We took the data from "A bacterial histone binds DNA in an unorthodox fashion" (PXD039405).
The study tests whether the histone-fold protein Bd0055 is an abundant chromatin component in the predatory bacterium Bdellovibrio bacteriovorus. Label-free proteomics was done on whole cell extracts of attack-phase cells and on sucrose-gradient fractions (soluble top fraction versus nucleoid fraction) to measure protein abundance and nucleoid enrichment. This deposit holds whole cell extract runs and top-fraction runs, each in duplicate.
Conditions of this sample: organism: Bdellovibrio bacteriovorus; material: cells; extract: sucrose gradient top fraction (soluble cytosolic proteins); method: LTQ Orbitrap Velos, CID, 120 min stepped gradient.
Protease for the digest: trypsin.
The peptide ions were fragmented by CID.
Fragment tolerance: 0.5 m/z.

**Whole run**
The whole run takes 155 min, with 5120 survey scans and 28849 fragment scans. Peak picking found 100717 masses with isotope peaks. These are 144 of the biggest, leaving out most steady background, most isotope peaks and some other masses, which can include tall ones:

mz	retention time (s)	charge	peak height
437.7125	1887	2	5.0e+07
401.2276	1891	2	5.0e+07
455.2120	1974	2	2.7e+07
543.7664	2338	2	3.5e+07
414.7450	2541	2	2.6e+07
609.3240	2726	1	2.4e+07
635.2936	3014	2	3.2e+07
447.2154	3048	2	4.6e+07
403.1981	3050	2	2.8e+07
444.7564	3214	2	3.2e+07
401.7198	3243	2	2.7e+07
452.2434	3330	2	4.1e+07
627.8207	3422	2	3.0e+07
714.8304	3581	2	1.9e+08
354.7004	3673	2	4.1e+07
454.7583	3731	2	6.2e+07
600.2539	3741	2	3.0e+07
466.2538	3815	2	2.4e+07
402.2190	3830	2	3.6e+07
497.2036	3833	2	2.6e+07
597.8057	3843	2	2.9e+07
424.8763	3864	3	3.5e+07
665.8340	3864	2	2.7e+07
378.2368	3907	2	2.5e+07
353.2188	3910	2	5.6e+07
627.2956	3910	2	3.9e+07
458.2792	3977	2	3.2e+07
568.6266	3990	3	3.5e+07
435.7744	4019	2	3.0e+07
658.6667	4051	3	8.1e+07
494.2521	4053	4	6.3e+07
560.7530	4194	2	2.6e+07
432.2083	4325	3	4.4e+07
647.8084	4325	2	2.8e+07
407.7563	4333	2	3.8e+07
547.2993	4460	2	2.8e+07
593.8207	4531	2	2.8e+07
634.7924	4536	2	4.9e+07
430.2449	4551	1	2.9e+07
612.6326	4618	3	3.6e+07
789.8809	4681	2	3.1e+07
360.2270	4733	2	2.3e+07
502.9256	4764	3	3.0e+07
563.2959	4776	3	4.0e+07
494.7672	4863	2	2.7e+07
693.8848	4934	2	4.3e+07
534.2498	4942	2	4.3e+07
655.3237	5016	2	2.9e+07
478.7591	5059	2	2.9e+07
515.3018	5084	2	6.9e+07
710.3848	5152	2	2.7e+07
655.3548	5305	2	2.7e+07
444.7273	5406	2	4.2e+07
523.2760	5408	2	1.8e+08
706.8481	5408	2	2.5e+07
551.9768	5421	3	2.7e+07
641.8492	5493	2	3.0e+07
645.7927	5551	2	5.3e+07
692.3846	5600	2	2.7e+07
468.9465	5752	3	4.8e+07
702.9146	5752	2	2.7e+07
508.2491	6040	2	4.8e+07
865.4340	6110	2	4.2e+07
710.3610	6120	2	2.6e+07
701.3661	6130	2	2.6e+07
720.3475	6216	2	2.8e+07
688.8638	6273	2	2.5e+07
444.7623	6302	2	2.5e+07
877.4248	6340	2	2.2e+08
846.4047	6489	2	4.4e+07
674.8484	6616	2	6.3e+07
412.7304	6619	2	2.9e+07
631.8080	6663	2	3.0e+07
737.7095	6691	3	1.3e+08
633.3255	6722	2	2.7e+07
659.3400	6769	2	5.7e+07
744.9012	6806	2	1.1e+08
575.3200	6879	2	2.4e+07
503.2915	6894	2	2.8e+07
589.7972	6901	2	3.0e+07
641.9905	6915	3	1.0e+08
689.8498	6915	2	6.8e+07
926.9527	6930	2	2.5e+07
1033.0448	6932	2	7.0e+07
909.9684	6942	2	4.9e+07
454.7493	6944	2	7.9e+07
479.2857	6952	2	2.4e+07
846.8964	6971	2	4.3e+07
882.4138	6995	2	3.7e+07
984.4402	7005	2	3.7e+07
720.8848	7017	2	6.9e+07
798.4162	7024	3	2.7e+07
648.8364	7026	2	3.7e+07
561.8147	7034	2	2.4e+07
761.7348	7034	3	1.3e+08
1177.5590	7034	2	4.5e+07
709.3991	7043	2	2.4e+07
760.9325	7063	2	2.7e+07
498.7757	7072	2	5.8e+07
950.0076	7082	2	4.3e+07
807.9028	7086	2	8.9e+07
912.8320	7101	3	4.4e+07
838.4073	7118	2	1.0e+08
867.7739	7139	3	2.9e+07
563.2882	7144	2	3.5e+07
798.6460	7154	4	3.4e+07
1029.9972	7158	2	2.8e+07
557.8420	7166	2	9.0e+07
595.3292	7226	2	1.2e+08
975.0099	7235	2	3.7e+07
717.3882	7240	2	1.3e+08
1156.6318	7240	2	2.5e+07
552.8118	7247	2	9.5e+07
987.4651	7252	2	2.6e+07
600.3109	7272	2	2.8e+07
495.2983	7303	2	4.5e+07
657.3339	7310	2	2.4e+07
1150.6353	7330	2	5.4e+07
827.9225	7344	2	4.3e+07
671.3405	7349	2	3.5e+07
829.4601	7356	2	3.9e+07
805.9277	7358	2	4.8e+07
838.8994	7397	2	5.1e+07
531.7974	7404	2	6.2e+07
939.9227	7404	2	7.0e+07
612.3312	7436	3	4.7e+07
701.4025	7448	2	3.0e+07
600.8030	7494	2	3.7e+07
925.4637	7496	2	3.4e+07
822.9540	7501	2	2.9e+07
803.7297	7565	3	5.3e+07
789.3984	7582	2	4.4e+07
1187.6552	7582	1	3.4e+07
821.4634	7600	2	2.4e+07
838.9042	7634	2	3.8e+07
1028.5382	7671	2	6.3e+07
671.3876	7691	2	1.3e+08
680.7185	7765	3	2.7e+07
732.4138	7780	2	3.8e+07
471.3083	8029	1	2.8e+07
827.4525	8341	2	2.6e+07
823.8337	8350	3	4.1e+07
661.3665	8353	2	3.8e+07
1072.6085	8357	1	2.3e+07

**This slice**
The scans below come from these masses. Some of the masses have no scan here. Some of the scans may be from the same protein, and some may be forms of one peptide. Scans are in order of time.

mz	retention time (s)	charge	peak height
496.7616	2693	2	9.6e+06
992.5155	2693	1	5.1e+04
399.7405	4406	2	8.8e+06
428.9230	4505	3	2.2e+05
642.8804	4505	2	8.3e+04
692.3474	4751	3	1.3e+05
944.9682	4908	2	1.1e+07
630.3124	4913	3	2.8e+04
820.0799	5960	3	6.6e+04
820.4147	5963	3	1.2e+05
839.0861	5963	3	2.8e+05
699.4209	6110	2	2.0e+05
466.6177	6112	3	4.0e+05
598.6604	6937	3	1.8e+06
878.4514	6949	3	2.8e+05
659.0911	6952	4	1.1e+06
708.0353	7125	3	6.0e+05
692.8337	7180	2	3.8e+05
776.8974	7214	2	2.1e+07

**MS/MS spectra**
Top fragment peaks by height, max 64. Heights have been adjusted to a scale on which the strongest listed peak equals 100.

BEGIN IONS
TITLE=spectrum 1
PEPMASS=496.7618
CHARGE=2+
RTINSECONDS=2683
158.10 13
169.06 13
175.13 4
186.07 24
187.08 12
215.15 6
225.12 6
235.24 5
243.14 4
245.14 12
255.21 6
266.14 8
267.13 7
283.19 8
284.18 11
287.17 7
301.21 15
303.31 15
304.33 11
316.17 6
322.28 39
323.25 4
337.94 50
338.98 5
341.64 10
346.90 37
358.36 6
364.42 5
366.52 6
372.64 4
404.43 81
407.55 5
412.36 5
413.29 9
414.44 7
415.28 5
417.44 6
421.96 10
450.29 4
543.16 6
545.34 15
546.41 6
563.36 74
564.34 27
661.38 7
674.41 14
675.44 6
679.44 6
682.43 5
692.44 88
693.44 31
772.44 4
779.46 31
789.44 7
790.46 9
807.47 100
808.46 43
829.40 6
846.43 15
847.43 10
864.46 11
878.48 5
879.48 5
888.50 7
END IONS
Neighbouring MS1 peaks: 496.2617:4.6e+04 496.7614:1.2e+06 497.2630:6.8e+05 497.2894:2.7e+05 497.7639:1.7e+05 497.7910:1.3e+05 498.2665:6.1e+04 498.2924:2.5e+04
Sequence: NADELFRK
Assignment confidence: 99%
From: Alkyl hydroperoxide reductase C (ahpC, Q6MK92)
Assigned peaks: 158.10 is a2; 169.06 is b2-NH3; 186.07 is b2; 283.19 is b3-H2O; 284.18 is b3-NH3; 301.21 is b3; 303.31 is y2; 346.90 is y5++; 404.43 is y6++; 450.29 is y3; 543.16 is b5; 545.34 is y4-H2O; 563.36 is y4; 564.34 is y4 isotope; 674.41 is y5-H2O; 692.44 is y5; 693.44 is y5 isotope; 789.44 is y6-H2O; 790.46 is y6-NH3; 807.47 is y6; 808.46 is y6 isotope; 829.40 is b7-NH3; 846.43 is b7; 847.43 is b7 isotope; 878.48 is y7

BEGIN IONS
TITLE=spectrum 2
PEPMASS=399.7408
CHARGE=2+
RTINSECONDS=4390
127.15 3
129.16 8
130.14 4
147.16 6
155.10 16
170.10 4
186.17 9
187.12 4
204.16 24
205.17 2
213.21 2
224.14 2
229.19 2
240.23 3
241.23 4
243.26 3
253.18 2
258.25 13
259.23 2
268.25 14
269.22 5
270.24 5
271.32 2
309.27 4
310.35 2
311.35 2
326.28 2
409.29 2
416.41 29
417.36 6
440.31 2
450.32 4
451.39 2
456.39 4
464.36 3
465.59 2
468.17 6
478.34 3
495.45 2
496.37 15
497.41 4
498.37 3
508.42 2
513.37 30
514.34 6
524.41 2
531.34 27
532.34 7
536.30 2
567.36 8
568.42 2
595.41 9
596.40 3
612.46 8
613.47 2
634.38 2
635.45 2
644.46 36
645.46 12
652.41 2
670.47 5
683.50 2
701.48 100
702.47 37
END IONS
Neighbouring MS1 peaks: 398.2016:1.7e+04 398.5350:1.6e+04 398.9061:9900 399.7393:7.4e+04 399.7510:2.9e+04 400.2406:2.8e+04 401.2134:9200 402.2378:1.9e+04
Sequence: PGLDLVGK
Assignment confidence: 99%
From: Alkyl hydroperoxide reductase C (ahpC, Q6MK92)
Assigned peaks: 127.15 is a2; 129.16 is y1-H2O; 147.16 is y1; 155.10 is b2; 186.17 is y2-H2O; 204.16 is y2; 240.23 is a3; 268.25 is b3; 416.41 is y4; 417.36 is y4 isotope; 478.34 is b5-H2O; 496.37 is b5; 497.41 is b5 isotope; 513.37 is y5-H2O; 531.34 is y5; 532.34 is y5 isotope; 567.36 is a6; 595.41 is b6; 596.40 is b6 isotope; 634.38 is b7-H2O; 644.46 is y6; 645.46 is y6 isotope; 652.41 is b7; 701.48 is y7; 702.47 is y7 isotope

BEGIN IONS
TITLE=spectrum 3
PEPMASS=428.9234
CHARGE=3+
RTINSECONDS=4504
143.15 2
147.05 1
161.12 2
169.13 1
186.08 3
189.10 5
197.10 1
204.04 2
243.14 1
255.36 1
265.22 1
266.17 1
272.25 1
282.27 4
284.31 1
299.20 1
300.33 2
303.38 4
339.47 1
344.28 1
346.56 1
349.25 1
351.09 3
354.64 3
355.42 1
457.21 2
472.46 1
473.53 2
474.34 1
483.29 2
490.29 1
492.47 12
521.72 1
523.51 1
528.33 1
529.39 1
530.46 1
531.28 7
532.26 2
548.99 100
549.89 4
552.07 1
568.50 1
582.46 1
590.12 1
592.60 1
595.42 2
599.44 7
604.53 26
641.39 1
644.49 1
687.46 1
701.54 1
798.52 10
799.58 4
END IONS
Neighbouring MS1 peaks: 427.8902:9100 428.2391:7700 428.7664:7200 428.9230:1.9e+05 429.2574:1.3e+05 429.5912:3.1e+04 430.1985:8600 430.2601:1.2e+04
Sequence: STLK[Carbamidomethyl]PGLDLVGK
Assignment confidence: 90%
From: Alkyl hydroperoxide reductase C (ahpC, Q6MK92)
Assigned peaks: 186.08 is y2-H2O; 189.10 is b2; 204.04 is y2; 303.38 is y3; 351.09 is y7++; 492.47 is y9++; 531.28 is y5; 532.26 is y5 isotope; 548.99 is y10++; 599.44 is y11++; 798.52 is y8; 799.58 is y8 isotope

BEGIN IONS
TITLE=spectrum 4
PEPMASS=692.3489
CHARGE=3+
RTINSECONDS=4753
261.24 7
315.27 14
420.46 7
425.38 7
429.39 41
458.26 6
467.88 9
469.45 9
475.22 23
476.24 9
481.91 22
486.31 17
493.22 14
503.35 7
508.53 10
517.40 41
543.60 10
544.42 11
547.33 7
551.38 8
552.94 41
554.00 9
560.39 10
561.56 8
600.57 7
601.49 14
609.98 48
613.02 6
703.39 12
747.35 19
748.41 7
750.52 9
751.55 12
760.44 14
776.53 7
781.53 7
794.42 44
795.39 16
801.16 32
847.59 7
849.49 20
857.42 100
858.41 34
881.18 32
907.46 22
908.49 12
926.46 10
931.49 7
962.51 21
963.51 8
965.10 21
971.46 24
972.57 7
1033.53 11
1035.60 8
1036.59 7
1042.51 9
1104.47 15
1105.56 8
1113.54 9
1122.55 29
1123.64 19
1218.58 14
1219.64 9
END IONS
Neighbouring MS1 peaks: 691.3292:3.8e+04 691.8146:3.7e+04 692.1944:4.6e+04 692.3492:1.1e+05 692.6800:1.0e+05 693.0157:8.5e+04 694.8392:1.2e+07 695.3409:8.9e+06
Sequence: K[Carboxymethyl]TQAAQYIAANPGEVC[Carbamidomethyl]PAK
Assignment confidence: 70%
Competing matches: none of these 30%
From: Alkyl hydroperoxide reductase C (ahpC, Q6MK92), if the peptide is right
Assigned peaks: 315.27 is y3; 425.38 is b7++; 429.39 is y8++; 458.26 is y4-NH3; 475.22 is y4; 476.24 is y4 isotope; 481.91 is b8++; 486.31 is y9++; 517.40 is b9++; 552.94 is b10++; 609.98 is b11++; 703.39 is y6; 750.52 is y14-H2O++; 751.55 is b14++; 760.44 is y7; 801.16 is b15++; 849.49 is b7; 857.42 is y8; 858.41 is y8 isotope; 881.18 is b16++; 962.51 is b8; 963.51 is b8 isotope; 965.10 is b18++; 971.46 is y9; 972.57 is y9 isotope; 1033.53 is b9; 1042.51 is y10; 1104.47 is b10; 1105.56 is b10 isotope; 1113.54 is y11; 1218.58 is b11; 1219.64 is b11 isotope

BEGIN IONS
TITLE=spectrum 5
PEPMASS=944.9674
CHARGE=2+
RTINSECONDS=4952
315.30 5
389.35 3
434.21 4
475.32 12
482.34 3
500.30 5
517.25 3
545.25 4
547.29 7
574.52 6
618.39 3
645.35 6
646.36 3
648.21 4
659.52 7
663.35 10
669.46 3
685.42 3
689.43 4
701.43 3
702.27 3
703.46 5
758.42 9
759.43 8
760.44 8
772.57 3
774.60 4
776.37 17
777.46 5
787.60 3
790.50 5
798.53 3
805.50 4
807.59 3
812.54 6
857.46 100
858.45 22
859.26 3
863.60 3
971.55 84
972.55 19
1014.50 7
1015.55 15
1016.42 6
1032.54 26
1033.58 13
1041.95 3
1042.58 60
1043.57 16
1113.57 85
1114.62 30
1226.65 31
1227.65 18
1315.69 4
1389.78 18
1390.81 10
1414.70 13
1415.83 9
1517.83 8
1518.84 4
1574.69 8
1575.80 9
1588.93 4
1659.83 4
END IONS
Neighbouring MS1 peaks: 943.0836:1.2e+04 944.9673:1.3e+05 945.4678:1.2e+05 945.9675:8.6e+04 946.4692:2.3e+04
Sequence: TQAAQYIAANPGEVC[Carbamidomethyl]PAK
Assignment confidence: 99%
From: Alkyl hydroperoxide reductase C (ahpC, Q6MK92)
Assigned peaks: 315.30 is y3; 475.32 is y4; 482.34 is b5-H2O; 500.30 is b5; 574.52 is y5; 645.35 is b6-H2O; 663.35 is b6; 685.42 is y6-H2O; 703.46 is y6; 758.42 is b7-H2O; 760.44 is y7; 776.37 is b7; 777.46 is b7 isotope; 857.46 is y8; 858.45 is y8 isotope; 971.55 is y9; 972.55 is y9 isotope; 1014.50 is b10-H2O; 1015.55 is b10-NH3; 1016.42 is b10-NH3 isotope; 1032.54 is b10; 1033.58 is b10 isotope; 1042.58 is y10; 1043.57 is y10 isotope; 1113.57 is y11; 1114.62 is y11 isotope; 1226.65 is y12; 1227.65 is y12 isotope; 1315.69 is b13; 1389.78 is y13; 1390.81 is y13 isotope; 1414.70 is b14; 1415.83 is b14 isotope; 1517.83 is y14; 1518.84 is y14 isotope; 1574.69 is b15; 1575.80 is b15 isotope; 1588.93 is y15; 1659.83 is y16

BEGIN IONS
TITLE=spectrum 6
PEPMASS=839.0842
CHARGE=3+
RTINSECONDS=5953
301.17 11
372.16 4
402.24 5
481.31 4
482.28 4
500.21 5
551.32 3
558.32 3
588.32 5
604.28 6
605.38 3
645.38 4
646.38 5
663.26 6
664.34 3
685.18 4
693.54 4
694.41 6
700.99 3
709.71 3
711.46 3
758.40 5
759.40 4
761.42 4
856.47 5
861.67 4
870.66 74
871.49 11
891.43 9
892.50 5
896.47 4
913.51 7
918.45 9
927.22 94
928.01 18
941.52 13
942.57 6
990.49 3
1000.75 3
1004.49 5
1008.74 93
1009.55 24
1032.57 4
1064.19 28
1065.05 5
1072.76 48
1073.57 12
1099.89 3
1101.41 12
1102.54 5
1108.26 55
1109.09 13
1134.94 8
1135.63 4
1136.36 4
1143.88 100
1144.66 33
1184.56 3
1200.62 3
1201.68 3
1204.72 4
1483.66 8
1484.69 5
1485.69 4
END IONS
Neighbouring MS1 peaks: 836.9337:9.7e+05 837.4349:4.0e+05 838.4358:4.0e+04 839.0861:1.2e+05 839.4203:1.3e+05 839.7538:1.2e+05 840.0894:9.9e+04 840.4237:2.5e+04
Against scan 5, the neutral mass is about 626.31 Da heavier. Recurring here: that scan's b5, b6 and b10. Shifted by that mass: scan 5's y3 to 941.52 (y8 here), y4 to 1101.41 (y9 here), y5 to 1200.62 (y10 here), y8 to 1483.66 (y13 here).
Sequence: TQAAQYIAANPGEVC[Carbamidomethyl]PAK[Carbamidomethyl]WTPGK
Assignment confidence: 70%
Competing matches: none of these 30%
From: Alkyl hydroperoxide reductase C (ahpC, Q6MK92), if the peptide is right
Assigned peaks: 301.17 is y3 or b3; 372.16 is b4; 402.24 is y4; 482.28 is b5-H2O; 500.21 is b5; 588.32 is y5; 645.38 is b6-H2O; 663.26 is b6; 664.34 is b6 isotope; 758.40 is b7-H2O; 870.66 is y16++; 918.45 is b9; 927.22 is y17++; 941.52 is y8; 942.57 is y8 isotope; 1004.49 is a10; 1008.74 is y18++; 1032.57 is b10; 1072.76 is y19++; 1101.41 is y9; 1102.54 is y9 isotope; 1108.26 is y20++ or b20++; 1134.94 is y21-NH3++ or y21-H2O++; 1143.88 is y21++; 1200.62 is y10; 1483.66 is y13; 1484.69 is y13 isotope

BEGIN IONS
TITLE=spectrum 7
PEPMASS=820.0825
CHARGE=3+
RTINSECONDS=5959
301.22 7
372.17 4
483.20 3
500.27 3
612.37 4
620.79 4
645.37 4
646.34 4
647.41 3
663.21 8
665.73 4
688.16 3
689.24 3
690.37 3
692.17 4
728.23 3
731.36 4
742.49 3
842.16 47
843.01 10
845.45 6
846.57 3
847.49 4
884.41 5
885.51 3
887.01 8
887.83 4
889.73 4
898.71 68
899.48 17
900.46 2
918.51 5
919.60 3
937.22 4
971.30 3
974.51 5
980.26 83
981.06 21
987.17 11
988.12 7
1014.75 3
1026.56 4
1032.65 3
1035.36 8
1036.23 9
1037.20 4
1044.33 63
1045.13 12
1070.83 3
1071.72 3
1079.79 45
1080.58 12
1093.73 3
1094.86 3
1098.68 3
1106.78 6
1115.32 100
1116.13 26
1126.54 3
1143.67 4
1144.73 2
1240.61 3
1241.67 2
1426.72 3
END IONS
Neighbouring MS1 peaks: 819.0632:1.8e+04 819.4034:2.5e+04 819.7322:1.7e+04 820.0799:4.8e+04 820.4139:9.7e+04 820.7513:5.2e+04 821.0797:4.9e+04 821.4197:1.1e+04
Against scan 5, this peptide measures about 569.31 Da heavier. The peaks in common include that scan's b5, b6 and b10. Moved by the same mass: that scan's y5 to 1143.67 (y10 here), y8 to 1426.72 (y13 here).
Sequence: TQAAQYIAANPGEVC[Carbamidomethyl]PAKWTPGK
Assignment confidence: 99%
From: Alkyl hydroperoxide reductase C (ahpC, Q6MK92)
Assigned peaks: 372.17 is b4; 483.20 is b5-NH3; 500.27 is b5; 645.37 is b6-H2O; 663.21 is b6; 842.16 is y16++; 847.49 is b8; 898.71 is y17++; 918.51 is b9; 919.60 is b9 isotope; 980.26 is y18++; 1026.56 is y9-H2O; 1032.65 is b10; 1044.33 is y19++; 1079.79 is y20++ or b20++; 1115.32 is y21++; 1143.67 is y10; 1144.73 is y10 isotope; 1426.72 is y13

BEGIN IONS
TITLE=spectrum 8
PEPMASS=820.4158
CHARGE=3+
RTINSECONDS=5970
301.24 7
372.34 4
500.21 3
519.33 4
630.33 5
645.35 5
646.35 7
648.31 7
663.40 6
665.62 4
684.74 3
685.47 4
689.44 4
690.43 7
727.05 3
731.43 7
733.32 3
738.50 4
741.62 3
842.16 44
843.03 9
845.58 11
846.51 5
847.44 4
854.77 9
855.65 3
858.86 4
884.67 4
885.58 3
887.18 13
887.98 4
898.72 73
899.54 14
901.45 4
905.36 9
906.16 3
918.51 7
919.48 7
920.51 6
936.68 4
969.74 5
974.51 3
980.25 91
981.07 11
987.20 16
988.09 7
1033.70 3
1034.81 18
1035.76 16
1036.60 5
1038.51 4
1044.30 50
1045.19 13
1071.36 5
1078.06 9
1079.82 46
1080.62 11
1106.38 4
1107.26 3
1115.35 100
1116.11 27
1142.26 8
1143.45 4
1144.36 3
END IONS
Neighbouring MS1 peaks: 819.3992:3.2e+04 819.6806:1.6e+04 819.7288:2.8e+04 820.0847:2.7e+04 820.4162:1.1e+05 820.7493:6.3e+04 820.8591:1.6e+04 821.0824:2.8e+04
Sequence: TQAAQYIAANPGEVC[Carbamidomethyl]PAKWTPGK at M+1
Assignment confidence: 90%
Competing matches: TQAAQYIAAN[Deamidated]PGEVC[Carbamidomethyl]PAKWTPGK 10%
A deamidated peptide is hard to tell from a heavier isotope of the unmodified one.
From: Alkyl hydroperoxide reductase C (ahpC, Q6MK92)
Assigned peaks for the leading candidate: 372.34 is b4; 500.21 is b5; 645.35 is b6-H2O; 646.35 is b6-NH3; 663.40 is b6; 665.62 is y12++; 842.16 is y16++; 884.67 is y8; 898.72 is y17++; 901.45 is b9-NH3; 918.51 is b9; 980.25 is y18++; 1044.30 is y19++; 1079.82 is y20++ or b20++; 1115.35 is y21++

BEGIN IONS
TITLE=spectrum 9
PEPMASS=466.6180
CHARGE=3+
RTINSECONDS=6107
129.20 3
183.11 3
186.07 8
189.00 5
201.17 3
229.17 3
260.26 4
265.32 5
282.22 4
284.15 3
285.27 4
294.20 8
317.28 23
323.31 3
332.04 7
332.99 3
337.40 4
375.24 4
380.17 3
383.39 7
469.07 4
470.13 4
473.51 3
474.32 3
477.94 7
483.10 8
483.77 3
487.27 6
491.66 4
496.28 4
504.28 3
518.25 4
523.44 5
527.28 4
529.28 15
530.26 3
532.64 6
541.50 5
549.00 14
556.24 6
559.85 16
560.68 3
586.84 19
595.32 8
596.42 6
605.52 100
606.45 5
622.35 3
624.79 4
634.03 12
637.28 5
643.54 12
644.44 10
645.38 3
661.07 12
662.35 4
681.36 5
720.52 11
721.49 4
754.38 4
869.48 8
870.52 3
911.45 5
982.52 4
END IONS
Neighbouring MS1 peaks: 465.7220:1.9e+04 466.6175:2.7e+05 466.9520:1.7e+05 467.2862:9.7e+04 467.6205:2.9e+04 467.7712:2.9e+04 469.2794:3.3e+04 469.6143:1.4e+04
Compared with scan 3, the neutral mass is about 113.08 Da heavier. The peaks in common include scan 3's b2. Shifted by that mass, divided by the ion's charge: scan 3's y2 to 317.28 (y3 here), y8 to 911.45 (y9 here), y9++ to 549.00 (y10++ here), y10++ to 605.52 (y11++ here).
Sequence: STLK[Carbamidomethyl]PGLDLVGKI
Assignment confidence: 90%
From: Alkyl hydroperoxide reductase C (ahpC, Q6MK92)
Assigned peaks: 189.00 is b2; 260.26 is y2; 317.28 is y3; 487.27 is b4; 529.28 is y5; 530.26 is y5 isotope; 541.50 is b10++; 549.00 is y10++; 605.52 is y11++; 634.03 is b12++; 754.38 is b7; 869.48 is b8; 870.52 is b8 isotope; 911.45 is y9; 982.52 is b9

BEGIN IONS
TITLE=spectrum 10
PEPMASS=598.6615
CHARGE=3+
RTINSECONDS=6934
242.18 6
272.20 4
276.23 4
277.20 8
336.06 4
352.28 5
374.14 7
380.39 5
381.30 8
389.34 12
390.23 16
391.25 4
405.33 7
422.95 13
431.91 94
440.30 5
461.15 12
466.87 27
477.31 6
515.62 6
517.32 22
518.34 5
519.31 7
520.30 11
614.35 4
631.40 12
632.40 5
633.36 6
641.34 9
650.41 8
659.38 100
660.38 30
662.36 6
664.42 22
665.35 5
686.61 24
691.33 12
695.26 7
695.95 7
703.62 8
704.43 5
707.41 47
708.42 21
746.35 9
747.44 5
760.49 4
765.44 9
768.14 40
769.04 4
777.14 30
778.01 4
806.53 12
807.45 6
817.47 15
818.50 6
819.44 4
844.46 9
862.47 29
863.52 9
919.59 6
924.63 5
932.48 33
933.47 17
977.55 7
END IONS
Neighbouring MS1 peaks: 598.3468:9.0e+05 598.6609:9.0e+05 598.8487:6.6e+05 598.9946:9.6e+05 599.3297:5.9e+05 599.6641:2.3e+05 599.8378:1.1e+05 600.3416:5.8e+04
Sequence: IKYPMLADPTFQLTR
Assignment confidence: 99%
From: Alkyl hydroperoxide reductase C (ahpC, Q6MK92)
Assigned peaks: 242.18 is b2; 276.23 is y2; 389.34 is y3; 405.33 is b3; 422.95 is y7-H2O++; 431.91 is y7++; 466.87 is b8++; 517.32 is y4; 518.34 is y4 isotope; 633.36 is b5; 664.42 is y5; 665.35 is y5 isotope; 703.62 is b12++; 746.35 is b6; 765.44 is y6; 768.14 is y13-H2O++; 777.14 is y13++; 817.47 is b7; 818.50 is b7 isotope; 844.46 is y7-H2O; 862.47 is y7; 863.52 is y7 isotope; 932.48 is b8; 933.47 is b8 isotope; 977.55 is y8

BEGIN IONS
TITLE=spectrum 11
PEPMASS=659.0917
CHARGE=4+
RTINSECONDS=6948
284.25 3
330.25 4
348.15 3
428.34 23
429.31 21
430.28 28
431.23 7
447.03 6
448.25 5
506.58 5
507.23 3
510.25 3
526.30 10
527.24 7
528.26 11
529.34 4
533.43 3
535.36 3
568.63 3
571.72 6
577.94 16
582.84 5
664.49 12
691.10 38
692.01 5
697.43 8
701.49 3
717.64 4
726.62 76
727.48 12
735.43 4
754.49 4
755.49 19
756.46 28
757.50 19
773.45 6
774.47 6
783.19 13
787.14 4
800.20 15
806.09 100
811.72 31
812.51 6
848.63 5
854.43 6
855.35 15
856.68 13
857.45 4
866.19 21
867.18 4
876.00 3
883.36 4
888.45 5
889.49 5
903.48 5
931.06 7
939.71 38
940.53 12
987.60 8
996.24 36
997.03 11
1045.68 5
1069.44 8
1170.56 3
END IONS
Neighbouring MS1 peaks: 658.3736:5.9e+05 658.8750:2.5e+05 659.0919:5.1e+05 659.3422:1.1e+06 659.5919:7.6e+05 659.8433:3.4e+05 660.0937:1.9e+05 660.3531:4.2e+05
Sequence: AFGVHIEEEGLAYRGTFLVNPEGK
Assignment confidence: 99%
From: Alkyl hydroperoxide reductase C (ahpC, Q6MK92)
Assigned peaks: 430.28 is y4; 431.23 is y4 isotope; 526.30 is y5-H2O or b10-H2O++; 577.94 is b16+++; 664.49 is b18+++ or y18-H2O+++; 691.10 is y12++; 726.62 is y13++; 754.49 is b7; 756.46 is y7; 783.19 is y14++; 806.09 is y22+++; 811.72 is y15++; 866.19 is b16++; 876.00 is y16++; 883.36 is b8; 903.48 is y8; 939.71 is b17++; 996.24 is b18++; 1045.68 is b19++; 1069.44 is b10

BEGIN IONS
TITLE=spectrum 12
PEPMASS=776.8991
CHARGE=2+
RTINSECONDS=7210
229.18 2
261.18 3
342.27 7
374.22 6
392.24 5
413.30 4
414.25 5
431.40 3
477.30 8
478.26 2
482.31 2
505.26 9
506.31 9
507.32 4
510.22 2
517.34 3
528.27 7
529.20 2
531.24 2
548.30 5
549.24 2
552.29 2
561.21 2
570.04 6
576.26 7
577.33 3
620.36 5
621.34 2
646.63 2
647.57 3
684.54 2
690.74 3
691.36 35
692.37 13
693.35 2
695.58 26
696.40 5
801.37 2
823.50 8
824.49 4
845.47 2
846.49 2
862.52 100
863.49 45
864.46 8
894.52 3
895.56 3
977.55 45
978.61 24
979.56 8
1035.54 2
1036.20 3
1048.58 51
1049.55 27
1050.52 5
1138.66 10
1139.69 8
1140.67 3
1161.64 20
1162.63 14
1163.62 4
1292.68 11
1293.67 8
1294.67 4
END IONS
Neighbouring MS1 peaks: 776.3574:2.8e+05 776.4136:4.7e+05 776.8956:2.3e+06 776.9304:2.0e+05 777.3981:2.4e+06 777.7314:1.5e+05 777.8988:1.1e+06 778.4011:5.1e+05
Compared with scan 10, this peptide measures about 241.18 Da lighter. Shared peaks include scan 10's y4, y7 and y8. Moved by the same mass: scan 10's b5 to 392.24 (b3 here), b6 to 505.26 (b4 here), b7 to 576.26 (b5 here), b8 to 691.36 (b6 here).
Sequence: YPMLADPTFQLTR
Assignment confidence: 99%
From: Alkyl hydroperoxide reductase C (ahpC, Q6MK92)
Assigned peaks: 261.18 is b2; 374.22 is b3-H2O; 392.24 is b3; 477.30 is a4; 505.26 is b4; 517.34 is y4; 548.30 is a5; 576.26 is b5; 577.33 is b5 isotope; 691.36 is b6; 692.37 is b6 isotope; 695.58 is y12++; 845.47 is y7-NH3; 862.52 is y7; 863.49 is y7 isotope; 977.55 is y8; 978.61 is y8 isotope; 1048.58 is y9; 1049.55 is y9 isotope; 1161.64 is y10; 1162.63 is y10 isotope; 1292.68 is y11; 1293.67 is y11 isotope

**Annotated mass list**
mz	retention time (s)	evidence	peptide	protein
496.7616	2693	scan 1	NADELFRK	ahpC
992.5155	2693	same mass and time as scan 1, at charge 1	NADELFRK	ahpC
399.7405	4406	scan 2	PGLDLVGK	ahpC
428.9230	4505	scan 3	STLK[Carbamidomethyl]PGLDLVGK	ahpC
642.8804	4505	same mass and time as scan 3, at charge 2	STLK[Carbamidomethyl]PGLDLVGK	ahpC
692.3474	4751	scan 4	K[Carboxymethyl]TQAAQYIAANPGEVC[Carbamidomethyl]PAK (uncertain)	ahpC, if the peptide is right
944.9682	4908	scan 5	TQAAQYIAANPGEVC[Carbamidomethyl]PAK	ahpC
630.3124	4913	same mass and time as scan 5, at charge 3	TQAAQYIAANPGEVC[Carbamidomethyl]PAK	ahpC
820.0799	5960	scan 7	TQAAQYIAANPGEVC[Carbamidomethyl]PAKWTPGK	ahpC
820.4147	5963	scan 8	TQAAQYIAANPGEVC[Carbamidomethyl]PAKWTPGK at M+1	ahpC
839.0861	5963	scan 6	TQAAQYIAANPGEVC[Carbamidomethyl]PAK[Carbamidomethyl]WTPGK (uncertain)	ahpC, if the peptide is right
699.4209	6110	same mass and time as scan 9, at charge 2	STLK[Carbamidomethyl]PGLDLVGKI	ahpC
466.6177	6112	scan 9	STLK[Carbamidomethyl]PGLDLVGKI	ahpC
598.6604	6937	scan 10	IKYPMLADPTFQLTR	ahpC
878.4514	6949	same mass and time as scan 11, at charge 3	AFGVHIEEEGLAYRGTFLVNPEGK	ahpC
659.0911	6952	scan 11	AFGVHIEEEGLAYRGTFLVNPEGK	ahpC
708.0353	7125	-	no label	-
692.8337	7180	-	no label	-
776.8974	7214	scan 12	YPMLADPTFQLTR	ahpC

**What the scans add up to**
- Scans 1, 2, 3, 5, 7, 8, 9, 10, 11 and 12: 9 peptides of Alkyl hydroperoxide reductase C (ahpC, Q6MK92). These scans cover residues 93-131 and 145-188 of its 188 residues. Scans 4 and 6 may belong here too.